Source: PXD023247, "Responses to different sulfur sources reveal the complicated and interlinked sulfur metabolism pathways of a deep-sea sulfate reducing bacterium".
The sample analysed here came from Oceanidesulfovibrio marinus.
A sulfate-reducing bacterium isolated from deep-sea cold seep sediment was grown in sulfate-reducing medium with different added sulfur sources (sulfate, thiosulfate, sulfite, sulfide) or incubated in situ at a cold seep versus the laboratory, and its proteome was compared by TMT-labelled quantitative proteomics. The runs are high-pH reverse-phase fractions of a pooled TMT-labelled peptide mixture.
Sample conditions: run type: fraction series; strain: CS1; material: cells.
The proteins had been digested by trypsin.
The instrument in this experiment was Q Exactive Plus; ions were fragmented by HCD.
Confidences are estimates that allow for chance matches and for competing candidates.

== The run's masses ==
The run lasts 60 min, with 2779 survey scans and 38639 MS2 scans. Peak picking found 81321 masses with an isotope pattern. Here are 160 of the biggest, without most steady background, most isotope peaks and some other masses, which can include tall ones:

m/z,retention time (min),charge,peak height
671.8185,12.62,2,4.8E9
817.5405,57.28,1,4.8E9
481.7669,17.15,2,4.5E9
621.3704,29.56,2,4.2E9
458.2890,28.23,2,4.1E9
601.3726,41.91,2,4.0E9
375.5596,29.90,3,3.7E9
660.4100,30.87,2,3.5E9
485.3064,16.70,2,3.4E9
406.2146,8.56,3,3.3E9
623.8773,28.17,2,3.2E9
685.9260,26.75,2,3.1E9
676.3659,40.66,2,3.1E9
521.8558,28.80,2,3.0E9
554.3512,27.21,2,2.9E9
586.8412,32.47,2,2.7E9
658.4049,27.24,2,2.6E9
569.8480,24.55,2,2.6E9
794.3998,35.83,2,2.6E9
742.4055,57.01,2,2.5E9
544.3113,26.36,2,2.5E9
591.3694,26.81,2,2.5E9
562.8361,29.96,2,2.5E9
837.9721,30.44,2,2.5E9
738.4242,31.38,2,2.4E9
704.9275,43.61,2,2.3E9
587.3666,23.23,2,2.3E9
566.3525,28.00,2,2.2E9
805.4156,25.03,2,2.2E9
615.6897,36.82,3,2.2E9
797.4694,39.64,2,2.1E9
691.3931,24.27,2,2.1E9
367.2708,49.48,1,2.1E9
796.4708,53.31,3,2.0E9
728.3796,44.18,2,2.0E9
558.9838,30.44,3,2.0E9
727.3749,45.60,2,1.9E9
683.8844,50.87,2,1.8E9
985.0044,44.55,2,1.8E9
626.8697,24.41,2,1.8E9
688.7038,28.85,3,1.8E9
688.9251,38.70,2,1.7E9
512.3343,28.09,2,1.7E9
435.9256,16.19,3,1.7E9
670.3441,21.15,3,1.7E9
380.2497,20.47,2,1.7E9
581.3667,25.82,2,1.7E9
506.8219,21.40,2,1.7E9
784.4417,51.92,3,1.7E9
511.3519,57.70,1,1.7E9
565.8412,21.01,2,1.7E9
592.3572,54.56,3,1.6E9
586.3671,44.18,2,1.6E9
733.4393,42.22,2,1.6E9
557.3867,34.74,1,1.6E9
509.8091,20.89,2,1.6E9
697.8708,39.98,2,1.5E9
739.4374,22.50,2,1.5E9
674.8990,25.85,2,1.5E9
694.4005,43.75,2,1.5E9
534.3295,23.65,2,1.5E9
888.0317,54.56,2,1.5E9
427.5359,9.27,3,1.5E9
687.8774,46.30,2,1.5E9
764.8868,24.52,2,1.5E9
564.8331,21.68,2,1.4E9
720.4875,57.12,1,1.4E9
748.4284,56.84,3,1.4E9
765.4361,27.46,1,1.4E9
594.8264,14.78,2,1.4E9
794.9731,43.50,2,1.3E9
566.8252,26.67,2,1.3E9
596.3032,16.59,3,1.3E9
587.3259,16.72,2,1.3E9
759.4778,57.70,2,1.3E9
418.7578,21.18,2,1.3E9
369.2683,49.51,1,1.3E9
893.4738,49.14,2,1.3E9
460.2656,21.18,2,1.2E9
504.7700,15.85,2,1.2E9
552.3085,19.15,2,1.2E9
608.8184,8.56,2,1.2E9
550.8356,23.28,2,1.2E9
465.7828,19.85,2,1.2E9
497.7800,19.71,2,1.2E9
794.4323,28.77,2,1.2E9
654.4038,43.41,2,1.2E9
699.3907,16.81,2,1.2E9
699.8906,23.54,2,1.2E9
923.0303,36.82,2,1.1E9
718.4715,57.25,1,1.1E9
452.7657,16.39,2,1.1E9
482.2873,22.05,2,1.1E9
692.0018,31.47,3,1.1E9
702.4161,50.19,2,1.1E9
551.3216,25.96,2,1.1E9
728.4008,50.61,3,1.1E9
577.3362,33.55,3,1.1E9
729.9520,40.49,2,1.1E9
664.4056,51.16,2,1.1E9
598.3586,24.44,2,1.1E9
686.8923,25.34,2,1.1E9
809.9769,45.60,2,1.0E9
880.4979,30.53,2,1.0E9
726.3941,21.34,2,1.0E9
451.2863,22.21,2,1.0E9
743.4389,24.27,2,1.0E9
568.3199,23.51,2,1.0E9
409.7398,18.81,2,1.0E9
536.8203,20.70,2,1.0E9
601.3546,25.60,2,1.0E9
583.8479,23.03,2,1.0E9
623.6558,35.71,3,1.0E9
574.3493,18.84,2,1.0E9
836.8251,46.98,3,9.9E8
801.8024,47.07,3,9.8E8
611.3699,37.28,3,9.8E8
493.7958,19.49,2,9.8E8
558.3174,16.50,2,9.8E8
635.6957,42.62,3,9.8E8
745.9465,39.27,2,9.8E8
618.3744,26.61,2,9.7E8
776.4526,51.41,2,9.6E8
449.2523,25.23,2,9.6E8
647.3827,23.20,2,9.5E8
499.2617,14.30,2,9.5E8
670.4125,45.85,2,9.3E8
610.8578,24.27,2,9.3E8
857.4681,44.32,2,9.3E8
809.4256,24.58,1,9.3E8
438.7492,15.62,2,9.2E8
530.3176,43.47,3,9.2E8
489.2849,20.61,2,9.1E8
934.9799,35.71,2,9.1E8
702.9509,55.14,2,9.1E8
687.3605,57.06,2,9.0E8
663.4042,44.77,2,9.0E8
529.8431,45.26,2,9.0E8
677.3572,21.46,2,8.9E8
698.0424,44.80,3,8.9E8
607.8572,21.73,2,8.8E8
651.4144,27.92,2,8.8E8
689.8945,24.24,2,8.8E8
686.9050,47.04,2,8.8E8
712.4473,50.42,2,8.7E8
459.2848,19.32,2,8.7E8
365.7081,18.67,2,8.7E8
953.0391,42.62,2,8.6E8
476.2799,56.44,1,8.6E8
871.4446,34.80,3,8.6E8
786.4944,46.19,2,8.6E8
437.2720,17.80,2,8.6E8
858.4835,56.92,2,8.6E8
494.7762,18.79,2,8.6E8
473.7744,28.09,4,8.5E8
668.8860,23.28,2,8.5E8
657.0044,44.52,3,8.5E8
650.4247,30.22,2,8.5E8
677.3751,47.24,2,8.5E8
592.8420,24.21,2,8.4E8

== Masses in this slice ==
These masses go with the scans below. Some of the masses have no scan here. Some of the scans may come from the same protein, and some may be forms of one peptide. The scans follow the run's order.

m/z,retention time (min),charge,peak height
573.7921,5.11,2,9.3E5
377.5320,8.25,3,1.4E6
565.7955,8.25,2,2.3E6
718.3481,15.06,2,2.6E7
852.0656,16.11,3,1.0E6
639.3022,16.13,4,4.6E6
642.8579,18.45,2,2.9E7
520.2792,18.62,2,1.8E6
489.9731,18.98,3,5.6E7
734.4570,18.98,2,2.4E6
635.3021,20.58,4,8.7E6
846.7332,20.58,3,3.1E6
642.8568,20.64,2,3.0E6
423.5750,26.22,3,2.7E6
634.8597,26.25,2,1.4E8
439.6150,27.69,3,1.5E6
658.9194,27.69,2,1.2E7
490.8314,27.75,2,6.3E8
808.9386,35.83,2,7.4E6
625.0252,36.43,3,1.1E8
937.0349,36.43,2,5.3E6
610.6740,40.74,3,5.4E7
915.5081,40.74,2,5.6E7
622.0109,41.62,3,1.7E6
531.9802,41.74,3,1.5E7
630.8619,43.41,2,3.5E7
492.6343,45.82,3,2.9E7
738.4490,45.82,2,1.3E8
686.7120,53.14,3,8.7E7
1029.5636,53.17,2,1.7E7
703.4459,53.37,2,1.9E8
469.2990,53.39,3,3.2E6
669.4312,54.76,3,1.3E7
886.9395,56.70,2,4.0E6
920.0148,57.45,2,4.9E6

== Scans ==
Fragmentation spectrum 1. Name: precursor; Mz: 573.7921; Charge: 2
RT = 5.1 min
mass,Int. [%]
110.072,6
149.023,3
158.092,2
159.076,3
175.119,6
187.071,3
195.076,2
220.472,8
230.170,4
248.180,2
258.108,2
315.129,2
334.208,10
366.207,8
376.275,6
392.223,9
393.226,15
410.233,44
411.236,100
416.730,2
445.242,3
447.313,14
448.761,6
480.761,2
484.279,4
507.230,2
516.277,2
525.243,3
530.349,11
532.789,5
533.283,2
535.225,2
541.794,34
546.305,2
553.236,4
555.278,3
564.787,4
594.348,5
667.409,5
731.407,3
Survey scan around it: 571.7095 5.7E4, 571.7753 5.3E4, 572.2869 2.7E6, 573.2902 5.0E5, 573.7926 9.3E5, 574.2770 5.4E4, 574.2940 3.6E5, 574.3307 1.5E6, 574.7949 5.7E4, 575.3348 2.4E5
Matched peaks: 376.275 (y1), 447.313 (y2), 594.348 (y3), 731.407 (y4), 366.207 (y4^2), 416.730 (y5^2), 445.242 (y6^2), 480.761 (y7^2), 516.277 (y8^2), 187.071 (b2), 258.108 (b3), 315.129 (b4), 553.236 (b6), 530.349 (y3-64), 667.409 (y4-64), 334.208 (y4-64^2), 448.761 (y7-64^2), 484.279 (y8-64^2), 535.225 (b6-18), 159.076 (a2), 525.243 (a6), 541.794 (precursor-64^2), 564.787 (precursor-18^2), 110.072 (imm. H), 230.170 (whole tag)
Rank 1: DAAGTHM(+15.99)AK(+229.16)
Conf.: 0.99

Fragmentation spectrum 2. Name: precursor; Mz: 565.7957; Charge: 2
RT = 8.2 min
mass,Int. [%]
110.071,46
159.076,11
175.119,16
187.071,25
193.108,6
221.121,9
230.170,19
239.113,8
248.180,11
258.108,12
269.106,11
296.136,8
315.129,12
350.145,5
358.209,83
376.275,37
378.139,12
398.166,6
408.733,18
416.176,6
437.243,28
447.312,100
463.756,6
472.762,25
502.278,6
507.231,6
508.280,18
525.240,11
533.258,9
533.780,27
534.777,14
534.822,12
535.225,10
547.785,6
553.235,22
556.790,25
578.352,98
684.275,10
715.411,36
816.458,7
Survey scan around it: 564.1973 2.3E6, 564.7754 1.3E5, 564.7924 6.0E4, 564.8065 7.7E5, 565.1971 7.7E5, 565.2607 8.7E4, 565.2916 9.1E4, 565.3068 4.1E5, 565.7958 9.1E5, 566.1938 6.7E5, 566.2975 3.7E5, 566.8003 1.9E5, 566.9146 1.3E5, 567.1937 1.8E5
Relative to scan 1, the neutral mass is about 15.99 Da lighter. Recurring here: scan 1's b2, b3, b4, b6, y1 and y2. Moved by the same mass, divided by the ion's charge: scan 1's y3 to 578.352, y4 to 715.411, y4^2 to 358.209, y5^2 to 408.733, y6^2 to 437.243.
Matched peaks: 376.275 (y1), 447.312 (y2), 578.352 (y3), 715.411 (y4), 358.209 (y4^2), 816.458 (y5), 408.733 (y5^2), 437.243 (y6^2), 472.762 (y7^2), 508.280 (y8^2), 187.071 (b2), 258.108 (b3), 315.129 (b4), 416.176 (b5), 553.235 (b6), 684.275 (b7), 463.756 (y7-18^2), 398.166 (b5-18), 535.225 (b6-18), 159.076 (a2), 525.240 (a6), 556.790 (precursor-18^2), 239.113 (internal TH), 269.106 (internal HM), 296.136 (internal GTH), 110.071 (imm. H), 230.170 (whole tag)
Rank 1: DAAGTHMAK(+229.16)
Conf.: 0.99

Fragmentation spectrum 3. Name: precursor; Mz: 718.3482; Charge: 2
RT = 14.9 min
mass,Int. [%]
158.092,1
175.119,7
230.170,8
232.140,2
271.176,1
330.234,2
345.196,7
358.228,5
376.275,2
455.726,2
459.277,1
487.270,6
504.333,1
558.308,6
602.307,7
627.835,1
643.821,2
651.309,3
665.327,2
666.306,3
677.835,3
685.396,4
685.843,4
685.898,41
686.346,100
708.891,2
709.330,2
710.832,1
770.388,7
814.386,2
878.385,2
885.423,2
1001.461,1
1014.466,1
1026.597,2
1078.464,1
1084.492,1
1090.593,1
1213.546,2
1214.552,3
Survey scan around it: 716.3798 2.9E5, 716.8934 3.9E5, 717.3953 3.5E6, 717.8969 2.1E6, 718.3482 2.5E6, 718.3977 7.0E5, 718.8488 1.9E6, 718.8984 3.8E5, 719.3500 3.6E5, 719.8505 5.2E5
Matched peaks: 175.119 (y1), 666.306 (y5), 878.385 (y7), 1078.464 (y9), 358.228 (b1), 487.270 (b2), 558.308 (b3), 770.388 (b5), 1001.461 (b7), 158.092 (y1-17), 271.176 (y2-17), 602.307 (y5-64), 814.386 (y7-64), 885.423 (y8-64), 1014.466 (y9-64), 1084.492 (b8-64), 330.234 (a1), 459.277 (a2), 686.346 (precursor-64^2), 230.170 (whole tag)
Rank 1: (+229.16)-QEAPDC(+57.02)AM(+15.99)LR
Conf.: 0.99

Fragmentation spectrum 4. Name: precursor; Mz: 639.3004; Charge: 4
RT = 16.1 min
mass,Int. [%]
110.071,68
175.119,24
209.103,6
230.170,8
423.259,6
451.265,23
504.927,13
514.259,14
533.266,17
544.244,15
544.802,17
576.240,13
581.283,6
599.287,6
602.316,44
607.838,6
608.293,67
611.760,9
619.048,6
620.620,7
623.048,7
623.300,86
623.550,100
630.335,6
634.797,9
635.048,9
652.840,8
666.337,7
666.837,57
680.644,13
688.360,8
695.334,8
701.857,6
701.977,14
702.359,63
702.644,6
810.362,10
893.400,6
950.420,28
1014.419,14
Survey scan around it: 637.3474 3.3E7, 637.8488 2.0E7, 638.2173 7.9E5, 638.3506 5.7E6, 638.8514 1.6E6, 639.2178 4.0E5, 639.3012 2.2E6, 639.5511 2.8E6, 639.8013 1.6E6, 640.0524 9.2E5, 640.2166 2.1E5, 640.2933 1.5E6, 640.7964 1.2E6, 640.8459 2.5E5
Matched peaks: 175.119 (y1), 451.265 (y3), 695.334 (y5), 810.362 (y6), 1014.419 (y8), 576.240 (y9^2), 611.760 (y10^2), 423.259 (b3^2), 544.802 (b6^2), 602.316 (b7^2), 666.837 (b8^2), 702.359 (b9^2), 514.259 (b10^3), 533.266 (b11^3), 620.620 (b13^3), 701.977 (b15^3), 893.400 (y7-64), 950.420 (y8-64), 544.244 (y9-64^2), 623.300 (precursor-64^4), 634.797 (precursor-18^4), 635.048 (precursor-17^4), 209.103 (internal AH), 110.071 (imm. H), 230.170 (whole tag), 623.550 (precursor-64^4+i)
Rank 1: (+229.16)-EK(+229.16)EAGDDEAHGM(+15.99)DEDYLR
Conf.: 0.99

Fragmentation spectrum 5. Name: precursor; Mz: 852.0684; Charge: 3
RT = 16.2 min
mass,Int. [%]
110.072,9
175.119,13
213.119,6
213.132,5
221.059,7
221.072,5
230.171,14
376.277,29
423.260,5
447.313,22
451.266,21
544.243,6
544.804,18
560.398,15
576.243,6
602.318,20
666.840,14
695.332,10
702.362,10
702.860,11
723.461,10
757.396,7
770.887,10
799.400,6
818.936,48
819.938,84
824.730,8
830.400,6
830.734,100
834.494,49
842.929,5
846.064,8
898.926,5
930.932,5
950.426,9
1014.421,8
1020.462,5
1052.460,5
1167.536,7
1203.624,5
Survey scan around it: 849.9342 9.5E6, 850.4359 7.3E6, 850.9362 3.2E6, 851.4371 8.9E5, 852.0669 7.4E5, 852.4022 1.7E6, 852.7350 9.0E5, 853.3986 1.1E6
The same neutral mass as scan 4, at another charge and at about the same time. The peaks in common include that scan's b7^2, b8^2, b9^2, y1, y3, y5, y8 and y9^2.
Matched peaks: 175.119 (y1), 451.266 (y3), 695.332 (y5), 1014.421 (y8), 576.243 (y9^2), 423.260 (b3^2), 544.804 (b6^2), 1203.624 (b7), 602.318 (b7^2), 666.840 (b8^2), 702.362 (b9^2), 770.887 (b10^2), 799.400 (b11^2), 1052.460 (b15^2), 950.426 (y8-64), 544.243 (y9-64^2), 830.734 (precursor-64^3), 846.064 (precursor-18^3), 110.072 (imm. H), 230.171 (whole tag), 702.860 (b9^2+i)
Rank 1: (+229.16)-EK(+229.16)EAGDDEAHGM(+15.99)DEDYLR
Conf.: 0.99

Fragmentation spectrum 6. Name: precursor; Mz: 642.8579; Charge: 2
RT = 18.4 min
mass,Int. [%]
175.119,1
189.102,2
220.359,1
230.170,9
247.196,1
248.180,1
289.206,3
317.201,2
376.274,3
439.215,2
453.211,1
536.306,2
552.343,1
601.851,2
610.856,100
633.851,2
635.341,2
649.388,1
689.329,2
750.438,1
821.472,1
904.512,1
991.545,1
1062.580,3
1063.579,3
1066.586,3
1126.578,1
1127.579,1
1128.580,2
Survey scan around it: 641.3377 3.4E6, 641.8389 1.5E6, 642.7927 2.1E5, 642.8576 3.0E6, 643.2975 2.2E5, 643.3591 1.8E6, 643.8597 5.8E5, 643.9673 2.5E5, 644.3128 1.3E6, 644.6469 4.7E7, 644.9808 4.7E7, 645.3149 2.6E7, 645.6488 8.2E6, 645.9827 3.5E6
Matched peaks: 376.274 (y1), 536.306 (y2), 649.388 (y3), 750.438 (y4), 821.472 (y5), 317.201 (b1), 904.512 (y6-64), 289.206 (a1), 610.856 (precursor-64^2), 633.851 (precursor-18^2), 230.170 (whole tag)
Rank 1: (+229.16)-SM(+15.99)ATLC(+57.02)K(+229.16)
Conf.: 0.90

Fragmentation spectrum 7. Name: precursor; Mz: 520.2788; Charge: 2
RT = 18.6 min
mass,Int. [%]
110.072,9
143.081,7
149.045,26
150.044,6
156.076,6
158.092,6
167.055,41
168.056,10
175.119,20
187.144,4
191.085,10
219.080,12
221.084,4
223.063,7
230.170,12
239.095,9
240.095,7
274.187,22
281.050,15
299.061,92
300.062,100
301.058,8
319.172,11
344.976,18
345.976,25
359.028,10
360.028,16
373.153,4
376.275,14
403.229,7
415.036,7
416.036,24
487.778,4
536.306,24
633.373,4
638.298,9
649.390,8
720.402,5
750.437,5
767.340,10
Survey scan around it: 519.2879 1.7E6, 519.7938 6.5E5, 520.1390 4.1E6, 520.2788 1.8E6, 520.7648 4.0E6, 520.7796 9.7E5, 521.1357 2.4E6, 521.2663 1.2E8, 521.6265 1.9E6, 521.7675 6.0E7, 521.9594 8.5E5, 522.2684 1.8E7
Compared with scan 6, this peptide measures about 245.16 Da lighter. Recurring here: that scan's y1, y2, y3 and y4.
Matched peaks: 376.275 (y1), 536.306 (y2), 649.390 (y3), 750.437 (y4), 219.080 (b2), 373.153 (b4-18), 191.085 (a2), 230.170 (whole tag)
Rank 1: SMATLC(+57.02)K(+229.16)
Conf.: 0.85

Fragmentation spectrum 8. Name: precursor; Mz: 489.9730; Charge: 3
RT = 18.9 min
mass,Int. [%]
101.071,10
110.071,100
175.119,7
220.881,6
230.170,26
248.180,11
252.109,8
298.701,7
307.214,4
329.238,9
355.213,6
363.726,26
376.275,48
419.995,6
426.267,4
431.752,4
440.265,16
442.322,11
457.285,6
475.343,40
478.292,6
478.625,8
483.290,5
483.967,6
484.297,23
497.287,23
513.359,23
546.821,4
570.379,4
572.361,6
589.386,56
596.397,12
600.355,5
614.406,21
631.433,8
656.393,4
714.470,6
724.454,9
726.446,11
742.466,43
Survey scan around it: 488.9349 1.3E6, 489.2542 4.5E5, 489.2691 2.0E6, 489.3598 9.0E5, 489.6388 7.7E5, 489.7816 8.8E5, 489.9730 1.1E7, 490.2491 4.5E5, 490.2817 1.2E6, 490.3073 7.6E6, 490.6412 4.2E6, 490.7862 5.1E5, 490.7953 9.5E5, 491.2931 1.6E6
Matched peaks: 376.275 (y1), 475.343 (y2), 589.386 (y3), 726.446 (y4), 363.726 (y4^2), 329.238 (b1), 442.322 (b2), 513.359 (b3), 614.406 (b4), 742.466 (b5), 440.265 (b6^2), 497.287 (b7^2), 546.821 (b8^2), 572.361 (y3-17), 355.213 (y4-17^2), 596.397 (b4-18), 724.454 (b5-18), 431.752 (b6-17^2), 714.470 (a5), 483.967 (precursor-18^3), 484.297 (precursor-17^3), 252.109 (internal HN), 101.071 (imm. Q), 110.071 (imm. H), 230.170 (whole tag)
Rank 1: (+229.16)-VLATQHNVK(+229.16)
Conf.: 0.99

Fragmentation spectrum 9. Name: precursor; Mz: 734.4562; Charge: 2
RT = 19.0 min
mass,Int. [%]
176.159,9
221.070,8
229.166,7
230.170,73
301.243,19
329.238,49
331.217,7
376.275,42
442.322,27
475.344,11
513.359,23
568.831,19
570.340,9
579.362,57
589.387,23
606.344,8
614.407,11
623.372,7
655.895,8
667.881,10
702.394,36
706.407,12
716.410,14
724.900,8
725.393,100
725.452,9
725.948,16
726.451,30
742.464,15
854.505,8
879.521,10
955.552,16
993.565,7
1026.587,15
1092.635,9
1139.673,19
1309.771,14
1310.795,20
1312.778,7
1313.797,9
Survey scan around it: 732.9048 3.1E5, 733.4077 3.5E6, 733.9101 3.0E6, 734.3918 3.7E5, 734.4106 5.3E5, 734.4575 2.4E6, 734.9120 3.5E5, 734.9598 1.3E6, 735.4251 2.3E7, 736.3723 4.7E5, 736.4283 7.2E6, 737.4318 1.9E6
Same neutral mass as scan 8, in a different charge state and at about the same time. Recurring here: scan 8's b2, b3, b4, b5, y1, y2, y3 and y4.
Matched peaks: 376.275 (y1), 475.344 (y2), 589.387 (y3), 726.451 (y4), 854.505 (y5), 955.552 (y6), 1026.587 (y7), 1139.673 (y8), 570.340 (y8^2), 329.238 (b1), 442.322 (b2), 513.359 (b3), 614.407 (b4), 742.464 (b5), 879.521 (b6), 993.565 (b7), 1092.635 (b8), 301.243 (a1), 725.452 (precursor-18^2), 725.948 (precursor-17^2), 230.170 (whole tag)
Rank 1: (+229.16)-VLATQHNVK(+229.16)
Conf.: 0.99

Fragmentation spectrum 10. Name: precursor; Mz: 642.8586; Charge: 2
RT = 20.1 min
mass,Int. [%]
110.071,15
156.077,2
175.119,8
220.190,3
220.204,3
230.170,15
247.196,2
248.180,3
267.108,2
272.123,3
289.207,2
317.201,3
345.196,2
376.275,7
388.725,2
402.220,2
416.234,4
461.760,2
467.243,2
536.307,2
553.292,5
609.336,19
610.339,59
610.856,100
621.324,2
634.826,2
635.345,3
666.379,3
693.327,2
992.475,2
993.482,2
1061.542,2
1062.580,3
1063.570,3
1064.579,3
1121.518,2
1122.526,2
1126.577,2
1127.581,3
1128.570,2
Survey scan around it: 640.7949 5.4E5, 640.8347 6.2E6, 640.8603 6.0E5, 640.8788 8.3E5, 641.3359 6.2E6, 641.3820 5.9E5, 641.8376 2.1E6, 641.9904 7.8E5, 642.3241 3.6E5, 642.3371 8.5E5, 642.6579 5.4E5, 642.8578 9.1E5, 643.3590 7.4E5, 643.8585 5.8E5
Same precursor as scan 6, but 2 min later. Shared peaks include that scan's b1, y1 and y2.
Matched peaks: 376.275 (y1), 536.307 (y2), 317.201 (b1), 289.207 (a1), 610.856 (precursor-64^2), 230.170 (whole tag)
Rank 1: (+229.16)-SM(+15.99)ATLC(+57.02)K(+229.16)
Conf.: 0.90

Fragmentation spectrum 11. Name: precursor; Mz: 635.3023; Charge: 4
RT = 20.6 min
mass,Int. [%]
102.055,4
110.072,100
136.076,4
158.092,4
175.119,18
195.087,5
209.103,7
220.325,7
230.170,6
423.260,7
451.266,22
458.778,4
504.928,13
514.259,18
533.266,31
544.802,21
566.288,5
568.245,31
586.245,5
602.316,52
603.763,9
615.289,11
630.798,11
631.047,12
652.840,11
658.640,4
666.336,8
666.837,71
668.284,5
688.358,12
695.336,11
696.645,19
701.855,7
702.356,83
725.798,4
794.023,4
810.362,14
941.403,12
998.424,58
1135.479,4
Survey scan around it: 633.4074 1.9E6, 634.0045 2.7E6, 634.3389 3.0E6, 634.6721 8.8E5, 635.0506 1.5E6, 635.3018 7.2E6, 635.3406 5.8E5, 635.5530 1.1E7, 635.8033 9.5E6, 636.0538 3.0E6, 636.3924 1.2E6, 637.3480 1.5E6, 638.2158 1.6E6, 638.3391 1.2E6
Against scan 4, the neutral mass is about 15.99 Da lighter. Recurring here: scan 4's b8^2, b9^2, b10^3, b11^3, y1, y3, y5 and y6. Moved by the same mass, divided by the ion's charge: scan 4's b13^3 to 615.289, b15^3 to 696.645, y8 to 998.424, y9^2 to 568.245, y10^2 to 603.763.
Matched peaks: 175.119 (y1), 451.266 (y3), 566.288 (y4), 695.336 (y5), 810.362 (y6), 941.403 (y7), 998.424 (y8), 1135.479 (y9), 568.245 (y9^2), 603.763 (y10^2), 668.284 (y11^2), 725.798 (y12^2), 423.260 (b3^2), 458.778 (b4^2), 544.802 (b6^2), 602.316 (b7^2), 666.837 (b8^2), 702.356 (b9^2), 514.259 (b10^3), 533.266 (b11^3), 615.289 (b13^3), 696.645 (b15^3), 158.092 (y1-17), 630.798 (precursor-18^4), 631.047 (precursor-17^4), 195.087 (internal HG), 209.103 (internal AH), 102.055 (imm. E), 110.072 (imm. H), 136.076 (imm. Y), 230.170 (whole tag)
Rank 1: (+229.16)-EK(+229.16)EAGDDEAHGMDEDYLR
Conf.: 0.99

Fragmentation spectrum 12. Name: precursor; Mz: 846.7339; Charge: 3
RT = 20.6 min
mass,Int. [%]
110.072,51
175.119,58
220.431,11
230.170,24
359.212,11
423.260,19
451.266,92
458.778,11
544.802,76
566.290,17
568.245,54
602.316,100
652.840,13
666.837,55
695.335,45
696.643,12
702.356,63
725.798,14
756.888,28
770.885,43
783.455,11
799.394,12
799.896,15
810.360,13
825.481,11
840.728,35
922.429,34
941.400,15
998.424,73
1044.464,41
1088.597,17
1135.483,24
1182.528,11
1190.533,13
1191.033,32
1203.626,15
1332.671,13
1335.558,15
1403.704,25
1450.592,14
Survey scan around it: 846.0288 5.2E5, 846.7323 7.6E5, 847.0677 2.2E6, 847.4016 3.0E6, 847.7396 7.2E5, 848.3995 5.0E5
Same neutral mass as scan 11, at another charge and at about the same time. The peaks in common include scan 11's y4, y5, y6, y7, y8, y9, y9^2 and y12^2.
Matched peaks: 175.119 (y1), 451.266 (y3), 566.290 (y4), 695.335 (y5), 810.360 (y6), 941.400 (y7), 998.424 (y8), 1135.483 (y9), 568.245 (y9^2), 1335.558 (y11), 1450.592 (y12), 725.798 (y12^2), 359.212 (b1), 423.260 (b3^2), 458.778 (b4^2), 1088.597 (b6), 544.802 (b6^2), 1203.626 (b7), 602.316 (b7^2), 1332.671 (b8), 666.837 (b8^2), 1403.704 (b9), 702.356 (b9^2), 770.885 (b10^2), 799.394 (b11^2), 922.429 (b13^2), 1044.464 (b15^2), 1182.528 (b17^2), 840.728 (precursor-18^3), 110.072 (imm. H), 230.170 (whole tag), 799.896 (b11^2+i)
Rank 1: (+229.16)-EK(+229.16)EAGDDEAHGMDEDYLR
Conf.: 0.99

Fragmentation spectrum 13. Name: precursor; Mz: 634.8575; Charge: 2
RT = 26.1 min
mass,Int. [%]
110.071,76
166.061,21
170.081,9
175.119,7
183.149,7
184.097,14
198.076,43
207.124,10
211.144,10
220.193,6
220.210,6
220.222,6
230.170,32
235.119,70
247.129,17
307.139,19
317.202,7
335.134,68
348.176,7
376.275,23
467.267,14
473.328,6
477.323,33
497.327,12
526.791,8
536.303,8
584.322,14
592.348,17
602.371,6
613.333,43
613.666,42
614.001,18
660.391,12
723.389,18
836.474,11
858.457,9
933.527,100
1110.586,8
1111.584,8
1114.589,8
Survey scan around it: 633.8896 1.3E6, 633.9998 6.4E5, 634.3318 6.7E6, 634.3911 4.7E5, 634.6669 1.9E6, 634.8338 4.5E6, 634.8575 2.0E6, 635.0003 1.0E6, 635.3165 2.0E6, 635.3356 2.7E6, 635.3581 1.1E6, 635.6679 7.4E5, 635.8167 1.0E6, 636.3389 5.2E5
Against scan 6, the neutral mass is about 16.00 Da lighter. Recurring here: scan 6's b1, y1 and y2.
Matched peaks: 376.275 (y1), 536.303 (y2), 317.202 (b1), 230.170 (whole tag)
Rank 1: (+229.16)-SMATLC(+57.02)K(+229.16)
Conf.: 0.90

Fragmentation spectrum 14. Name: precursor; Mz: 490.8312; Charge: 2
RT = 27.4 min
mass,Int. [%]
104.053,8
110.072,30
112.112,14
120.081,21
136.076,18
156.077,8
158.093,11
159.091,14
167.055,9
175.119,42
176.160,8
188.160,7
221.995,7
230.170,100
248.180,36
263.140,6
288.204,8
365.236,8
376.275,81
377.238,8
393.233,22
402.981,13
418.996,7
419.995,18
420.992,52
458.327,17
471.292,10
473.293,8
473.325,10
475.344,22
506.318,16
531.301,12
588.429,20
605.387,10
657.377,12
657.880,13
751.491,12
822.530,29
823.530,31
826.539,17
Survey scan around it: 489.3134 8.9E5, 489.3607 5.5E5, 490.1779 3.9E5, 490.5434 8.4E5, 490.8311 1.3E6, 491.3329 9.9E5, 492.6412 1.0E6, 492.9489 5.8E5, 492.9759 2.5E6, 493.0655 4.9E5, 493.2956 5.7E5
Matched peaks: no assignments
Rank 1: unassigned

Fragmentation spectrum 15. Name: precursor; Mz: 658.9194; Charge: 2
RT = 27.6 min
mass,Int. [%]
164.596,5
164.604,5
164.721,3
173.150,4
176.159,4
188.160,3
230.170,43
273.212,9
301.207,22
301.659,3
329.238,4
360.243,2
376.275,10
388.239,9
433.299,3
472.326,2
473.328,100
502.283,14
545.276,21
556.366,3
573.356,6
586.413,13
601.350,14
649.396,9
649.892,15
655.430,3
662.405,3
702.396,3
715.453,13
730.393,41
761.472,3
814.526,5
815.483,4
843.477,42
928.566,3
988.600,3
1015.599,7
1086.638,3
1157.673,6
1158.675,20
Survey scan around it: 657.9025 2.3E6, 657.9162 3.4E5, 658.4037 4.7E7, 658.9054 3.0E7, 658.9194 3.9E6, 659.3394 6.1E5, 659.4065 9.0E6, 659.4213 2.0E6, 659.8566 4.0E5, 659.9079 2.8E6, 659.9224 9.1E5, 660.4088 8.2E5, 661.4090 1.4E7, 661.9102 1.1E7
Matched peaks: 376.275 (y1), 433.299 (y2), 662.405 (y5), 761.472 (y6), 988.600 (y9), 329.238 (b1), 556.366 (b4), 655.430 (b5), 230.170 (whole tag)
Rank 1: (+229.16)-VGAVVGTAGK(+229.16)
Conf.: 0.75

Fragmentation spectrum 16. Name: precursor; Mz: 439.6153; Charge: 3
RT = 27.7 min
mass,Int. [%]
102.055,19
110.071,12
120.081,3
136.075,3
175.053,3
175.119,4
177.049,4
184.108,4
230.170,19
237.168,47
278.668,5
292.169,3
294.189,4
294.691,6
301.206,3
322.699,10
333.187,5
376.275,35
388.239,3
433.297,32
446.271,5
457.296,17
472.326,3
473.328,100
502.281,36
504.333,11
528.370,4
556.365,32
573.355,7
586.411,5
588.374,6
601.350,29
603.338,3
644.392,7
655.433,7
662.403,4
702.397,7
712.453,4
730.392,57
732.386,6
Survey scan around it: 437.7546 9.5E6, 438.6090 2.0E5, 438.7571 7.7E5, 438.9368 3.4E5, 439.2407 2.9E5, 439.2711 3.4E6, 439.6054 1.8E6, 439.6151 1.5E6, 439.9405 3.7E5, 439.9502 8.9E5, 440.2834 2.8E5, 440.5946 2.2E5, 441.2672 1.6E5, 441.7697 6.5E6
Matched peaks: 376.275 (y1), 433.297 (y2), 504.333 (y3), 662.403 (y5), 457.296 (b3), 556.365 (b4), 655.433 (b5), 712.453 (b6), 294.189 (y4-18^2), 644.392 (y5-18), 322.699 (y5-18^2), 528.370 (a4), 230.170 (whole tag)
Rank 1: (+229.16)-VGAVVGTAGK(+229.16)
Conf.: 0.99

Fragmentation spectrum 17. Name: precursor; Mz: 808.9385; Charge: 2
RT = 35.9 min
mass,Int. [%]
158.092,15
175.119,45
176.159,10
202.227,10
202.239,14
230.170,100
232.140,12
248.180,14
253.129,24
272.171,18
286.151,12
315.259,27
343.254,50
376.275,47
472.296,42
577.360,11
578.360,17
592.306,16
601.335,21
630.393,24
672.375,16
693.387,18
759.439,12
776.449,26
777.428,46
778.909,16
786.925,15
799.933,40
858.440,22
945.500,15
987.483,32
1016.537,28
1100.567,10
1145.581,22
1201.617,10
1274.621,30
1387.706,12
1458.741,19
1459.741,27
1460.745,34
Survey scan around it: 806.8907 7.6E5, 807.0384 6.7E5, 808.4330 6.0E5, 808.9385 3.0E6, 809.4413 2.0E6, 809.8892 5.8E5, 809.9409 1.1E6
Matched peaks: 175.119 (y1), 232.140 (y2), 630.393 (y6), 759.439 (y7), 945.500 (y9), 1016.537 (y10), 1145.581 (y11), 1274.621 (y12), 343.254 (b1), 472.296 (b2), 601.335 (b3), 672.375 (b4), 858.440 (b6), 987.483 (b7), 1100.567 (b8), 1201.617 (b9), 158.092 (y1-17), 286.151 (y3-17), 315.259 (a1), 799.933 (precursor-18^2), 230.170 (whole tag)
Rank 1: (+229.16)-LEEAGEEITLAGR
Conf.: 0.99

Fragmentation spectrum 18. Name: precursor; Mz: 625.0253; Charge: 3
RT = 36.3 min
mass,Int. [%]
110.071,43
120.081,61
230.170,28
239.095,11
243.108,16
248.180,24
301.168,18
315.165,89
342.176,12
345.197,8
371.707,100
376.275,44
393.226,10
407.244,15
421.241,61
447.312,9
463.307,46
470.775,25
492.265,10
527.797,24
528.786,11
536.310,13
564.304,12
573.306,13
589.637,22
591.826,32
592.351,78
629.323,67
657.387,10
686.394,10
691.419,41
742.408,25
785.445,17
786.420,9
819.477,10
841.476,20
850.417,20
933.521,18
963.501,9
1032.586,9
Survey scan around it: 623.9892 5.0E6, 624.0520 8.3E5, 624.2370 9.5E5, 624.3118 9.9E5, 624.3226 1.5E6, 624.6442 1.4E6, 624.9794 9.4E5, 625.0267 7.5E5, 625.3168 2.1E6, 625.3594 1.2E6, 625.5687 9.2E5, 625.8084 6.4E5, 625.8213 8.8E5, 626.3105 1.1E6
Matched peaks: 376.275 (y1), 463.307 (y2), 592.351 (y3), 691.419 (y4), 819.477 (y5), 933.521 (y6), 1032.586 (y7), 345.197 (b1), 492.265 (b2), 629.323 (b3), 315.165 (b3^2), 742.408 (b4), 371.707 (b4^2), 841.476 (b5), 421.241 (b5^2), 470.775 (b6^2), 527.797 (b7^2), 591.826 (b8^2), 243.108 (internal NQ), 342.176 (internal VNQ), 110.071 (imm. H), 120.081 (imm. F), 230.170 (whole tag)
Rank 1: (+229.16)-DFHIVVNQVESK(+229.16)
Conf.: 0.99

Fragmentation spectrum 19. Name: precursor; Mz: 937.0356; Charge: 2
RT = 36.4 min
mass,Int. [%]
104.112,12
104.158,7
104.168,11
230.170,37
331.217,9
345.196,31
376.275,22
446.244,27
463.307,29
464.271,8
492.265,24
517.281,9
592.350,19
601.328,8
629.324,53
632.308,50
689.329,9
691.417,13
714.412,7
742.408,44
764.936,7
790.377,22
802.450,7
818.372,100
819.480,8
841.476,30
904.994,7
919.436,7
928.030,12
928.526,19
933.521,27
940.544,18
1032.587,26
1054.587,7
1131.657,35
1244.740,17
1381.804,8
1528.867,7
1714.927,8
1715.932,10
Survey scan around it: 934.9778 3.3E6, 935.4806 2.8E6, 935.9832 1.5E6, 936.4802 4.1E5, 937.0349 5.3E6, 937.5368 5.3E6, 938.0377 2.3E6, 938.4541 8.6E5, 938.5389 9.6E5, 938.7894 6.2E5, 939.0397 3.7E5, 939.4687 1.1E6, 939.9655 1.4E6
The same neutral mass as scan 18, at another charge and at about the same time. Shared peaks include scan 18's b5, y1, y2, y3, y4, y5, y6 and y7.
Matched peaks: 376.275 (y1), 463.307 (y2), 592.350 (y3), 691.417 (y4), 819.480 (y5), 933.521 (y6), 1032.587 (y7), 1131.657 (y8), 1244.740 (y9), 1381.804 (y10), 1528.867 (y11), 764.936 (y11^2), 345.196 (b1), 492.265 (b2), 629.324 (b3), 742.408 (b4), 841.476 (b5), 940.544 (b6), 1054.587 (b7), 802.450 (y5-17), 464.271 (a2), 601.328 (a3), 714.412 (a4), 928.030 (precursor-18^2), 928.526 (precursor-17^2), 230.170 (whole tag)
Rank 1: (+229.16)-DFHIVVNQVESK(+229.16)
Conf.: 0.99

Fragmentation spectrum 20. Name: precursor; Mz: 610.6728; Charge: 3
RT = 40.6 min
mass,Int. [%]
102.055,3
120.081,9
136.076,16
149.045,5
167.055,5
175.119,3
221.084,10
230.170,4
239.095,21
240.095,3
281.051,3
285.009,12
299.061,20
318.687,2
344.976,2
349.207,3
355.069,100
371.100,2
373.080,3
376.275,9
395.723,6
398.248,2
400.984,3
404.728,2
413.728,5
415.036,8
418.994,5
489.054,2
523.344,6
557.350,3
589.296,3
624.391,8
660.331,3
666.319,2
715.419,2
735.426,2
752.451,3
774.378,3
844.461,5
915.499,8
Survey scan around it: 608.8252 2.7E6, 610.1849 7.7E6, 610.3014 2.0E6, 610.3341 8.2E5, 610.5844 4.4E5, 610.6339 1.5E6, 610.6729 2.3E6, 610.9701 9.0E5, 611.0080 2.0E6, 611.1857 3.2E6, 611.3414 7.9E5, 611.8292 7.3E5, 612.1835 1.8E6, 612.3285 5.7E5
Matched peaks: 376.275 (y1), 523.344 (y2), 624.391 (y3), 752.451 (y4), 557.350 (b3), 715.419 (b5), 844.461 (b6), 915.499 (b7), 735.426 (y4-17), 102.055 (imm. E), 120.081 (imm. F), 136.076 (imm. Y), 230.170 (whole tag)
Rank 1: (+229.16)-DVLGTEAYQTFK(+229.16)
Conf.: 0.99

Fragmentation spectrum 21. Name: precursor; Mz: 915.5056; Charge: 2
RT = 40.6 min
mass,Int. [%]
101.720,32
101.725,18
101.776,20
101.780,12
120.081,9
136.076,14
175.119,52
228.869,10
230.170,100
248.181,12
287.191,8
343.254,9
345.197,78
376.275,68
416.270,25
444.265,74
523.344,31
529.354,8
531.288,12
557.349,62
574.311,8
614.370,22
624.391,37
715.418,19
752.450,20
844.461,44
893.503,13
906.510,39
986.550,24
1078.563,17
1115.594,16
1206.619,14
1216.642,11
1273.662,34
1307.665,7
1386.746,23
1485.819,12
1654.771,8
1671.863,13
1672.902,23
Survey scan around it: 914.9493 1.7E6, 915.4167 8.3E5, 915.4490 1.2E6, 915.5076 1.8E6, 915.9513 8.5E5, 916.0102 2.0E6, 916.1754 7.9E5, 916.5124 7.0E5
Same neutral mass as scan 20, at another charge and at about the same time. Shared peaks include scan 20's b3, b5, b6, y1, y2, y3 and y4.
Matched peaks: 376.275 (y1), 523.344 (y2), 624.391 (y3), 752.450 (y4), 986.550 (y6), 1115.594 (y7), 1216.642 (y8), 1273.662 (y9), 1386.746 (y10), 1485.819 (y11), 345.197 (b1), 444.265 (b2), 557.349 (b3), 614.370 (b4), 715.418 (b5), 844.461 (b6), 1078.563 (b8), 1206.619 (b9), 1307.665 (b10), 416.270 (a2), 529.354 (a3), 120.081 (imm. F), 136.076 (imm. Y), 230.170 (whole tag)
Rank 1: (+229.16)-DVLGTEAYQTFK(+229.16)
Conf.: 0.99

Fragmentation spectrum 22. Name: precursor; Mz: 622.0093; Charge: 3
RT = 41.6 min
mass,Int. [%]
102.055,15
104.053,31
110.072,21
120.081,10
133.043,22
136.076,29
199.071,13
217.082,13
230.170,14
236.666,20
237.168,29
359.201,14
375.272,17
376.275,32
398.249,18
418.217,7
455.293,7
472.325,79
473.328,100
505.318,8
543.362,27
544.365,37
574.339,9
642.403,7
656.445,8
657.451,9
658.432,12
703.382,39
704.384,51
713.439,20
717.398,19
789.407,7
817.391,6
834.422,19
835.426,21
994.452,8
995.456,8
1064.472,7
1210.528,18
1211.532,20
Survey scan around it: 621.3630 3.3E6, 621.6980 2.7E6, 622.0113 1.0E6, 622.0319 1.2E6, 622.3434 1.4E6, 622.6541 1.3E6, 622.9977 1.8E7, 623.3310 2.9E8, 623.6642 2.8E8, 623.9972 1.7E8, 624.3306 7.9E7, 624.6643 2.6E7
Matched peaks: 376.275 (y1), 505.318 (y2), 717.398 (y4), 359.201 (y4^2), 642.403 (b4), 713.439 (b5), 102.055 (imm. E), 136.076 (imm. Y), 230.170 (whole tag)
Rank 1: (+229.16)-DILAAYAEAPDEK(+229.16)
Conf.: 0.90

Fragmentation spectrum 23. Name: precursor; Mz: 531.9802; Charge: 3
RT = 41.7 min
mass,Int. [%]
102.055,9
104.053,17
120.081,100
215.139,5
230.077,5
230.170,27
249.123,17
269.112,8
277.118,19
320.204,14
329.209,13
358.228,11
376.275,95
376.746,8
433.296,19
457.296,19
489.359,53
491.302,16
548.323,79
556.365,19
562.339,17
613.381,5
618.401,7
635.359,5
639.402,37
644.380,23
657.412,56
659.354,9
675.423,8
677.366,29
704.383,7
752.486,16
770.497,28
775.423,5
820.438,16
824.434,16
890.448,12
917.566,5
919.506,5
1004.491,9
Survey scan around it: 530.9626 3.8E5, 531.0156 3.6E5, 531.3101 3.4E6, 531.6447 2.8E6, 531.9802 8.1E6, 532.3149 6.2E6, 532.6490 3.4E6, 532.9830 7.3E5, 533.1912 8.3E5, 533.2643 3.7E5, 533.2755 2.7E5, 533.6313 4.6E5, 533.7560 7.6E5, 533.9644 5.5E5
Matched peaks: 376.275 (y1), 491.302 (y2), 548.323 (y3), 677.366 (y4), 824.434 (y5), 358.228 (b1), 457.296 (b2), 556.365 (b3), 657.412 (b4), 770.497 (b5), 917.566 (b6), 659.354 (y4-18), 919.506 (y6-18), 639.402 (b4-18), 752.486 (b5-18), 215.139 (internal TI), 249.123 (internal FE-28), 277.118 (internal FE), 102.055 (imm. E), 120.081 (imm. F), 230.170 (whole tag)
Rank 1: (+229.16)-QVVTIFEGDK(+229.16)
Conf.: 0.99

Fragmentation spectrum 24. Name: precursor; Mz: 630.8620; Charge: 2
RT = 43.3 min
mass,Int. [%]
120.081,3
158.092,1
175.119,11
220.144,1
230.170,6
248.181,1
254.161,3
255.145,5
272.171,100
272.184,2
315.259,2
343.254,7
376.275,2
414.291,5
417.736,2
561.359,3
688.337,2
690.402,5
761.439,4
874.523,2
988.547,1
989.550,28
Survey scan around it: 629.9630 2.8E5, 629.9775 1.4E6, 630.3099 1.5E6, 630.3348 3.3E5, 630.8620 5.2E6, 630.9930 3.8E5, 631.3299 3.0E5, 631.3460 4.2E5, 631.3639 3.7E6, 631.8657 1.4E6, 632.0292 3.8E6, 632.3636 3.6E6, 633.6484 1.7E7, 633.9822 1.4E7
Matched peaks: 175.119 (y1), 272.171 (y2), 343.254 (b1), 414.291 (b2), 561.359 (b3), 690.402 (b4), 761.439 (b5), 874.523 (b6), 989.550 (b7), 158.092 (y1-17), 254.161 (y2-18), 255.145 (y2-17), 315.259 (a1), 120.081 (imm. F), 230.170 (whole tag)
Rank 1: (+229.16)-LAFEALDPR
Conf.: 0.99

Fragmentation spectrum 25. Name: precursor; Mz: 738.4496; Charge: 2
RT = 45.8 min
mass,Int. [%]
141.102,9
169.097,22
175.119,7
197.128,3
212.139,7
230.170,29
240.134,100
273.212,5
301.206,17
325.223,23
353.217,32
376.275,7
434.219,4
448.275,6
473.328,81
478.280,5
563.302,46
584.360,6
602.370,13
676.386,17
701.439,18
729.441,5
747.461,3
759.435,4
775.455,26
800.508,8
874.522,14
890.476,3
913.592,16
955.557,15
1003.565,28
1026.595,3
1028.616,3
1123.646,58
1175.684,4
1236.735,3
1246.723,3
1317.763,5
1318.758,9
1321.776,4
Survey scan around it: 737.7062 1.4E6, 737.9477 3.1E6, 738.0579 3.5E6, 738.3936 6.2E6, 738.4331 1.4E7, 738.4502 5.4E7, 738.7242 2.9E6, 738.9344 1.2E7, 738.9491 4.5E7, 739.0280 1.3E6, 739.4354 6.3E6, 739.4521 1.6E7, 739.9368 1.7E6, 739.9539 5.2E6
Matched peaks: 376.275 (y1), 473.328 (y2), 602.370 (y3), 701.439 (y4), 800.508 (y5), 913.592 (y6), 1028.616 (y7), 1175.684 (y8), 301.206 (b1), 448.275 (b2), 563.302 (b3), 676.386 (b4), 775.455 (b5), 874.522 (b6), 1003.565 (b7), 584.360 (y3-18), 273.212 (a1), 747.461 (a5), 729.441 (precursor-18^2), 230.170 (whole tag)
Rank 1: (+229.16)-AFDLVVEPK(+229.16)
Conf.: 0.99

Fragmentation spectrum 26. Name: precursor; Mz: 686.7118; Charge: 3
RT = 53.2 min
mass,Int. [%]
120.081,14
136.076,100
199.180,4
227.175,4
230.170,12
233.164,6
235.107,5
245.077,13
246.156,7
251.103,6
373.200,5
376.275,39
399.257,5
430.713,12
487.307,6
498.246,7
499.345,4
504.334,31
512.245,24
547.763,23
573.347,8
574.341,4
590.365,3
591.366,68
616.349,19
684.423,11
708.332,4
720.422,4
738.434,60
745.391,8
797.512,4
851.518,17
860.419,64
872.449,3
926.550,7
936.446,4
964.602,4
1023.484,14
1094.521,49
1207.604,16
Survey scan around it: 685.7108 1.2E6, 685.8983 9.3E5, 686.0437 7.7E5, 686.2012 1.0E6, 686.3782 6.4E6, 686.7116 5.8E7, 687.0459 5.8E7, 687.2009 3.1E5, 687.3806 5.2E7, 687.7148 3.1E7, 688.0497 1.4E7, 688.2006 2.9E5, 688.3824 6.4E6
Matched peaks: 376.275 (y1), 504.334 (y2), 591.366 (y3), 738.434 (y4), 851.518 (y5), 964.602 (y6), 616.349 (b4), 745.391 (b5), 860.419 (b6), 1023.484 (b7), 1094.521 (b8), 1207.604 (b9), 487.307 (y2-17), 574.341 (y3-17), 720.422 (y4-18), 199.180 (internal LL-28), 227.175 (internal LL), 235.107 (internal YA), 245.077 (internal ED), 120.081 (imm. F), 136.076 (imm. Y), 230.170 (whole tag)
Rank 1: (+229.16)-DTGIEDYALLFSQK(+229.16)
Conf.: 0.99

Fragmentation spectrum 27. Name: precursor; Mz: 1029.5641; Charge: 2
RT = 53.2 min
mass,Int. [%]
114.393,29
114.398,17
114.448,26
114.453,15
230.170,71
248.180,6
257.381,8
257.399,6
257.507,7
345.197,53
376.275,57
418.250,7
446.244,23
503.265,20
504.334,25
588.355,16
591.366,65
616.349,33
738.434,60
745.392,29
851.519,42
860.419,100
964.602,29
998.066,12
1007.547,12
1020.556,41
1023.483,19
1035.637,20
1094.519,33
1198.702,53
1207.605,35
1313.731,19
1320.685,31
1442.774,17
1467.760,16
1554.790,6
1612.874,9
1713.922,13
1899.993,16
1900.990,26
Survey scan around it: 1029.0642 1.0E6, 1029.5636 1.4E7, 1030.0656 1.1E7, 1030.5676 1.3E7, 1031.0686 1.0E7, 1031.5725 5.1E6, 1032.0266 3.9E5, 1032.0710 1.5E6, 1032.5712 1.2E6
Same neutral mass as scan 26, at another charge and at about the same time. The peaks in common include scan 26's b8, b9, y1, y2, y3, y4, y5 and y6.
Matched peaks: 376.275 (y1), 504.334 (y2), 591.366 (y3), 738.434 (y4), 851.519 (y5), 964.602 (y6), 1035.637 (y7), 1198.702 (y8), 1313.731 (y9), 1442.774 (y10), 1612.874 (y12), 1713.922 (y13), 345.197 (b1), 446.244 (b2), 503.265 (b3), 616.349 (b4), 745.392 (b5), 860.419 (b6), 1023.483 (b7), 1094.519 (b8), 1207.605 (b9), 1320.685 (b10), 1467.760 (b11), 1554.790 (b12), 418.250 (a2), 588.355 (a4), 1020.556 (precursor-18^2), 230.170 (whole tag)
Rank 1: (+229.16)-DTGIEDYALLFSQK(+229.16)
Conf.: 0.99

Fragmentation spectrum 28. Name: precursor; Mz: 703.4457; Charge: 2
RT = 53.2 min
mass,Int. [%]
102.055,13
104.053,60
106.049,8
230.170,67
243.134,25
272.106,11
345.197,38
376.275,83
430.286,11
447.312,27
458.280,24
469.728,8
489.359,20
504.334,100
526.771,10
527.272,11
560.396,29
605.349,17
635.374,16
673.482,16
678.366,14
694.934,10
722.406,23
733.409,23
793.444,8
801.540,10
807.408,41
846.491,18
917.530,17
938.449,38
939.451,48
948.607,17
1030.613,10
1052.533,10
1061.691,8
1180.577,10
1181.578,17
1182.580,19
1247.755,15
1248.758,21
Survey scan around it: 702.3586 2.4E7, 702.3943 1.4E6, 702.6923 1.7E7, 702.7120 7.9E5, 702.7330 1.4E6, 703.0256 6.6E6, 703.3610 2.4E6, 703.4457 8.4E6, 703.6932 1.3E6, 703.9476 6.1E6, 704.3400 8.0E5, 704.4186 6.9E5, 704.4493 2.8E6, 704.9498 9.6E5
Matched peaks: 376.275 (y1), 489.359 (y2), 560.396 (y3), 673.482 (y4), 801.540 (y5), 948.607 (y6), 1061.691 (y7), 345.197 (b1), 458.280 (b2), 605.349 (b3), 733.409 (b4), 846.491 (b5), 917.530 (b6), 1030.613 (b7), 430.286 (a2), 694.934 (precursor-17^2), 230.170 (whole tag)
Rank 1: (+229.16)-DIFQLALK(+229.16)
Conf.: 0.99
Another precursor seems to contribute: (+229.16)-VAYDEMLEMASMGAK(+229.16) (3+, m/z 702.02): 447.312 (y2), 504.334 (y3), 635.374 (y4), 678.366 (b4), 722.406 (y5), 793.444 (y6), 807.408 (b5), 938.449 (b6), 1180.577 (b8)

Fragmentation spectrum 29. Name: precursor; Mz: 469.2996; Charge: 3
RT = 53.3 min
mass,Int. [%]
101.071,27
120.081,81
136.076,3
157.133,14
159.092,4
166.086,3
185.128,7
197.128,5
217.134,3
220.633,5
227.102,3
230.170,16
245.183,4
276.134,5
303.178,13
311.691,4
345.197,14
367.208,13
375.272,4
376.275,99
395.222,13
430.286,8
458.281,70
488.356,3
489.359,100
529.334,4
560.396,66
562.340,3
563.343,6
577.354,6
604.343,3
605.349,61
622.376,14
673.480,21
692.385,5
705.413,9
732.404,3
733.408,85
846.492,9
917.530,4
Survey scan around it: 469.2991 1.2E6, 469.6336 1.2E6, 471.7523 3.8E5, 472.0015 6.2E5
Same neutral mass as scan 28, in a different charge state and at about the same time. The peaks in common include scan 28's b3, b4, b5, b6, y1, y2, y3 and y4.
Matched peaks: 376.275 (y1), 489.359 (y2), 245.183 (y2^2), 560.396 (y3), 673.480 (y4), 345.197 (b1), 458.281 (b2), 605.349 (b3), 733.408 (b4), 846.492 (b5), 917.530 (b6), 430.286 (a2), 577.354 (a3), 705.413 (a4), 157.133 (internal LA-28), 185.128 (internal LA), 276.134 (internal FQ), 101.071 (imm. Q), 120.081 (imm. F), 230.170 (whole tag)
Rank 1: (+229.16)-DIFQLALK(+229.16)
Conf.: 0.99

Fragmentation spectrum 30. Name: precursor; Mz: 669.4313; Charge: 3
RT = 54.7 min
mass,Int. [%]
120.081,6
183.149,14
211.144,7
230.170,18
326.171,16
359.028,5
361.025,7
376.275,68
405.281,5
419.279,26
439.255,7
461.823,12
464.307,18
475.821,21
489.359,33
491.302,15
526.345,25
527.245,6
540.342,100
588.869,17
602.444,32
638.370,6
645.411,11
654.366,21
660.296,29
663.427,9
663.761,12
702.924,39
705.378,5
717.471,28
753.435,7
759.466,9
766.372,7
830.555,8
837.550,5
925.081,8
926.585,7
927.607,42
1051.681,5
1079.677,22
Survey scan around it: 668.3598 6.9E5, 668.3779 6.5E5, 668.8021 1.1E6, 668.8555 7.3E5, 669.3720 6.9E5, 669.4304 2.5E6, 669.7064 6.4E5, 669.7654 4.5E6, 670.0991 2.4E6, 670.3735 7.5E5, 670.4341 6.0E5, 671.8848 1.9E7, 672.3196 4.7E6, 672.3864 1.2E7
Matched peaks: 376.275 (y1), 489.359 (y2), 602.444 (y3), 717.471 (y4), 830.555 (y5), 927.607 (y6), 464.307 (y6^2), 837.550 (b5), 419.279 (b5^2), 475.821 (b6^2), 1079.677 (b7), 540.342 (b7^2), 588.869 (b8^2), 645.411 (b9^2), 702.924 (b10^2), 759.466 (b11^2), 1051.681 (a7), 663.427 (precursor-18^3), 663.761 (precursor-17^3), 183.149 (internal LP-28), 211.144 (internal LP), 326.171 (internal PLD), 439.255 (internal PLDL), 230.170 (whole tag)
Rank 1: (+229.16)-RLPLQLEPLDLIK(+229.16)
Conf.: 0.99

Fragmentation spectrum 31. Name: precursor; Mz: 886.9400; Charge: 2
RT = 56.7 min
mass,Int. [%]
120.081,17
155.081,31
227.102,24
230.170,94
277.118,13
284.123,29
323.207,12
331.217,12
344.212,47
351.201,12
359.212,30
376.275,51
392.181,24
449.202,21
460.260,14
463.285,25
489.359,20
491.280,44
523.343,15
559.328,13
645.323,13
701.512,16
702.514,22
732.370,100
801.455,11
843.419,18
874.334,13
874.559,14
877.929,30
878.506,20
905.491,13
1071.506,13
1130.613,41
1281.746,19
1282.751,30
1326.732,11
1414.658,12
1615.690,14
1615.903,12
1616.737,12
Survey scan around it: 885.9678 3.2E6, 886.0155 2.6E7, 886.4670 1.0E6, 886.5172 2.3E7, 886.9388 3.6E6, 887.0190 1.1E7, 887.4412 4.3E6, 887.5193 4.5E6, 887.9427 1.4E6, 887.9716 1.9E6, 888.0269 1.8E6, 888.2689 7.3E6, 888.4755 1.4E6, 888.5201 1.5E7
Matched peaks: 874.334 (y8), 1414.658 (y13), 359.212 (b1), 460.260 (b2), 559.328 (b3), 1326.732 (b10), 331.217 (a1), 877.929 (precursor-18^2), 120.081 (imm. F), 230.170 (whole tag)
Rank 1: (+229.16)-ETVLNLPSGWDFGS with a sodium ion in place of a proton (+21.982 Da); the site is not settled
Conf.: 0.40

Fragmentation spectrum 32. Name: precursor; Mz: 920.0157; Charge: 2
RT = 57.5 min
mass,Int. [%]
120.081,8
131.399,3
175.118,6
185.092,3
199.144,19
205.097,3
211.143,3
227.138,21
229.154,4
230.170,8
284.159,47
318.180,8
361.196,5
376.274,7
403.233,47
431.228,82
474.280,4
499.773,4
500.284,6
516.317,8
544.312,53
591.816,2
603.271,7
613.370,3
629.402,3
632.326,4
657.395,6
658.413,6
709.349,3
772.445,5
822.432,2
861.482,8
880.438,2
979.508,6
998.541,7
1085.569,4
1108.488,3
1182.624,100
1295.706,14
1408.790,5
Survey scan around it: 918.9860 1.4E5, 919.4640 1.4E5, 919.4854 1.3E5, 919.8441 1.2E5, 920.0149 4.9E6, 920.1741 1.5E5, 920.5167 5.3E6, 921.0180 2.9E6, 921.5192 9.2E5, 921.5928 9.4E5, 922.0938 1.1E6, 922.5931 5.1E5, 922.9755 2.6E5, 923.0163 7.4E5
Matched peaks: no assignments
Rank 1: no reliable match

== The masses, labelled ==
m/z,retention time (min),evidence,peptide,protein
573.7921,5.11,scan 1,DAAGTHM(+15.99)AK(+229.16),siroheme decarboxylase (A0A6P1ZFW8)
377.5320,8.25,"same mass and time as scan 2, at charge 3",DAAGTHMAK(+229.16),siroheme decarboxylase (A0A6P1ZFW8)
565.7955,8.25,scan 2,DAAGTHMAK(+229.16),siroheme decarboxylase (A0A6P1ZFW8)
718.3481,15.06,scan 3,(+229.16)-QEAPDC(+57.02)AM(+15.99)LR,UPF0173 metal-dependent hydrolase E8L03_19450 (A0ABX6NJV4)
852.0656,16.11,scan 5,(+229.16)-EK(+229.16)EAGDDEAHGM(+15.99)DEDYLR,lysS
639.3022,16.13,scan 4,(+229.16)-EK(+229.16)EAGDDEAHGM(+15.99)DEDYLR,lysS
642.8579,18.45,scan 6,(+229.16)-SM(+15.99)ATLC(+57.02)K(+229.16),Uncharacterized protein (A0A6P1ZCT1)
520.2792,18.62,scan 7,SMATLC(+57.02)K(+229.16),Uncharacterized protein (A0A6P1ZCT1)
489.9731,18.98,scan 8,(+229.16)-VLATQHNVK(+229.16),MinD/ParA family protein (A0A6P1ZDY4)
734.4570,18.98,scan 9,(+229.16)-VLATQHNVK(+229.16),MinD/ParA family protein (A0A6P1ZDY4)
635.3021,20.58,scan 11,(+229.16)-EK(+229.16)EAGDDEAHGMDEDYLR,lysS
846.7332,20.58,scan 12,(+229.16)-EK(+229.16)EAGDDEAHGMDEDYLR,lysS
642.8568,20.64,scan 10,(+229.16)-SM(+15.99)ATLC(+57.02)K(+229.16),Uncharacterized protein (A0A6P1ZCT1)
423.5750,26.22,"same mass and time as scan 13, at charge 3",(+229.16)-SMATLC(+57.02)K(+229.16),Uncharacterized protein (A0A6P1ZCT1)
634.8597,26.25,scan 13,(+229.16)-SMATLC(+57.02)K(+229.16),Uncharacterized protein (A0A6P1ZCT1)
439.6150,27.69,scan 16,(+229.16)-VGAVVGTAGK(+229.16),UPF0173 metal-dependent hydrolase E8L03_19450 (A0ABX6NJV4)
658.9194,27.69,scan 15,(+229.16)-VGAVVGTAGK(+229.16) (uncertain),"UPF0173 metal-dependent hydrolase E8L03_19450 (A0ABX6NJV4), if the peptide is right"
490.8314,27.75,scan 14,not assigned,-
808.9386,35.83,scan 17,(+229.16)-LEEAGEEITLAGR,lysS
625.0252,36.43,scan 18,(+229.16)-DFHIVVNQVESK(+229.16),MinD/ParA family protein (A0A6P1ZDY4)
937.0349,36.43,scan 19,(+229.16)-DFHIVVNQVESK(+229.16),MinD/ParA family protein (A0A6P1ZDY4)
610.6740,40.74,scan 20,(+229.16)-DVLGTEAYQTFK(+229.16),lysS
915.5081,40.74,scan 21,(+229.16)-DVLGTEAYQTFK(+229.16),lysS
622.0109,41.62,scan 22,(+229.16)-DILAAYAEAPDEK(+229.16),lysS
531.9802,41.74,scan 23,(+229.16)-QVVTIFEGDK(+229.16),Uncharacterized protein (A0A6P1ZCT1)
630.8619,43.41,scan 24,(+229.16)-LAFEALDPR,dxr
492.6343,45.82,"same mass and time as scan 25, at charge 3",(+229.16)-AFDLVVEPK(+229.16),lysS
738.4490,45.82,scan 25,(+229.16)-AFDLVVEPK(+229.16),lysS
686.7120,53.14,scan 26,(+229.16)-DTGIEDYALLFSQK(+229.16),siroheme decarboxylase (A0A6P1ZFW8)
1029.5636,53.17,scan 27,(+229.16)-DTGIEDYALLFSQK(+229.16),siroheme decarboxylase (A0A6P1ZFW8)
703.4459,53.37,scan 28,(+229.16)-DIFQLALK(+229.16),MinD/ParA family protein (A0A6P1ZDY4)
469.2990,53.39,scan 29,(+229.16)-DIFQLALK(+229.16),MinD/ParA family protein (A0A6P1ZDY4)
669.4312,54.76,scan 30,(+229.16)-RLPLQLEPLDLIK(+229.16),dxr
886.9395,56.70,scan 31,(+229.16)-ETVLNLPSGWDFGS + a sodium ion in place of a proton (+21.982 Da) (site open) (only a guess),"MinD/ParA family protein (A0A6P1ZDY4), if the peptide is right"
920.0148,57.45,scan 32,not assigned,-

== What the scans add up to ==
- Scans 1, 2, 26 and 27: 2 peptides of siroheme decarboxylase (DQK91_13935, A0A6P1ZFW8). These scans cover residues 88-96 and 144-157 of its 167 residues.
- Scans 3 and 16: 2 peptides of UPF0173 metal-dependent hydrolase E8L03_19450 (E8L03_19450, A0ABX6NJV4). These scans cover residues 71-80 and 212-221 of its 243 residues. Scan 15 may belong here too.
- Scans 4, 5, 11, 12, 17, 20, 21, 22 and 25: 5 peptides of Lysine--tRNA ligase (lysS, A0ABX6NL36). These scans cover residues 45-70, 99-110, 371-379 and 442-459 of its 503 residues.
- Scans 6, 7, 10, 13 and 23: 2 peptides of Uncharacterized protein (DQK91_19990, A0A6P1ZCT1). These scans cover residues 66-82 of its 162 residues.
- Scans 8, 9, 18, 19, 28 and 29: 3 peptides of MinD/ParA family protein (DQK91_20840, A0A6P1ZDY4). These scans cover residues 164-184 and 240-247 of its 275 residues. Scan 31 may belong here too.
- Scans 24 and 30: 2 peptides of 1-deoxy-D-xylulose 5-phosphate reductoisomerase (dxr, A0ABX6NEX3). These scans cover residues 297-309 and 328-336 of its 409 residues.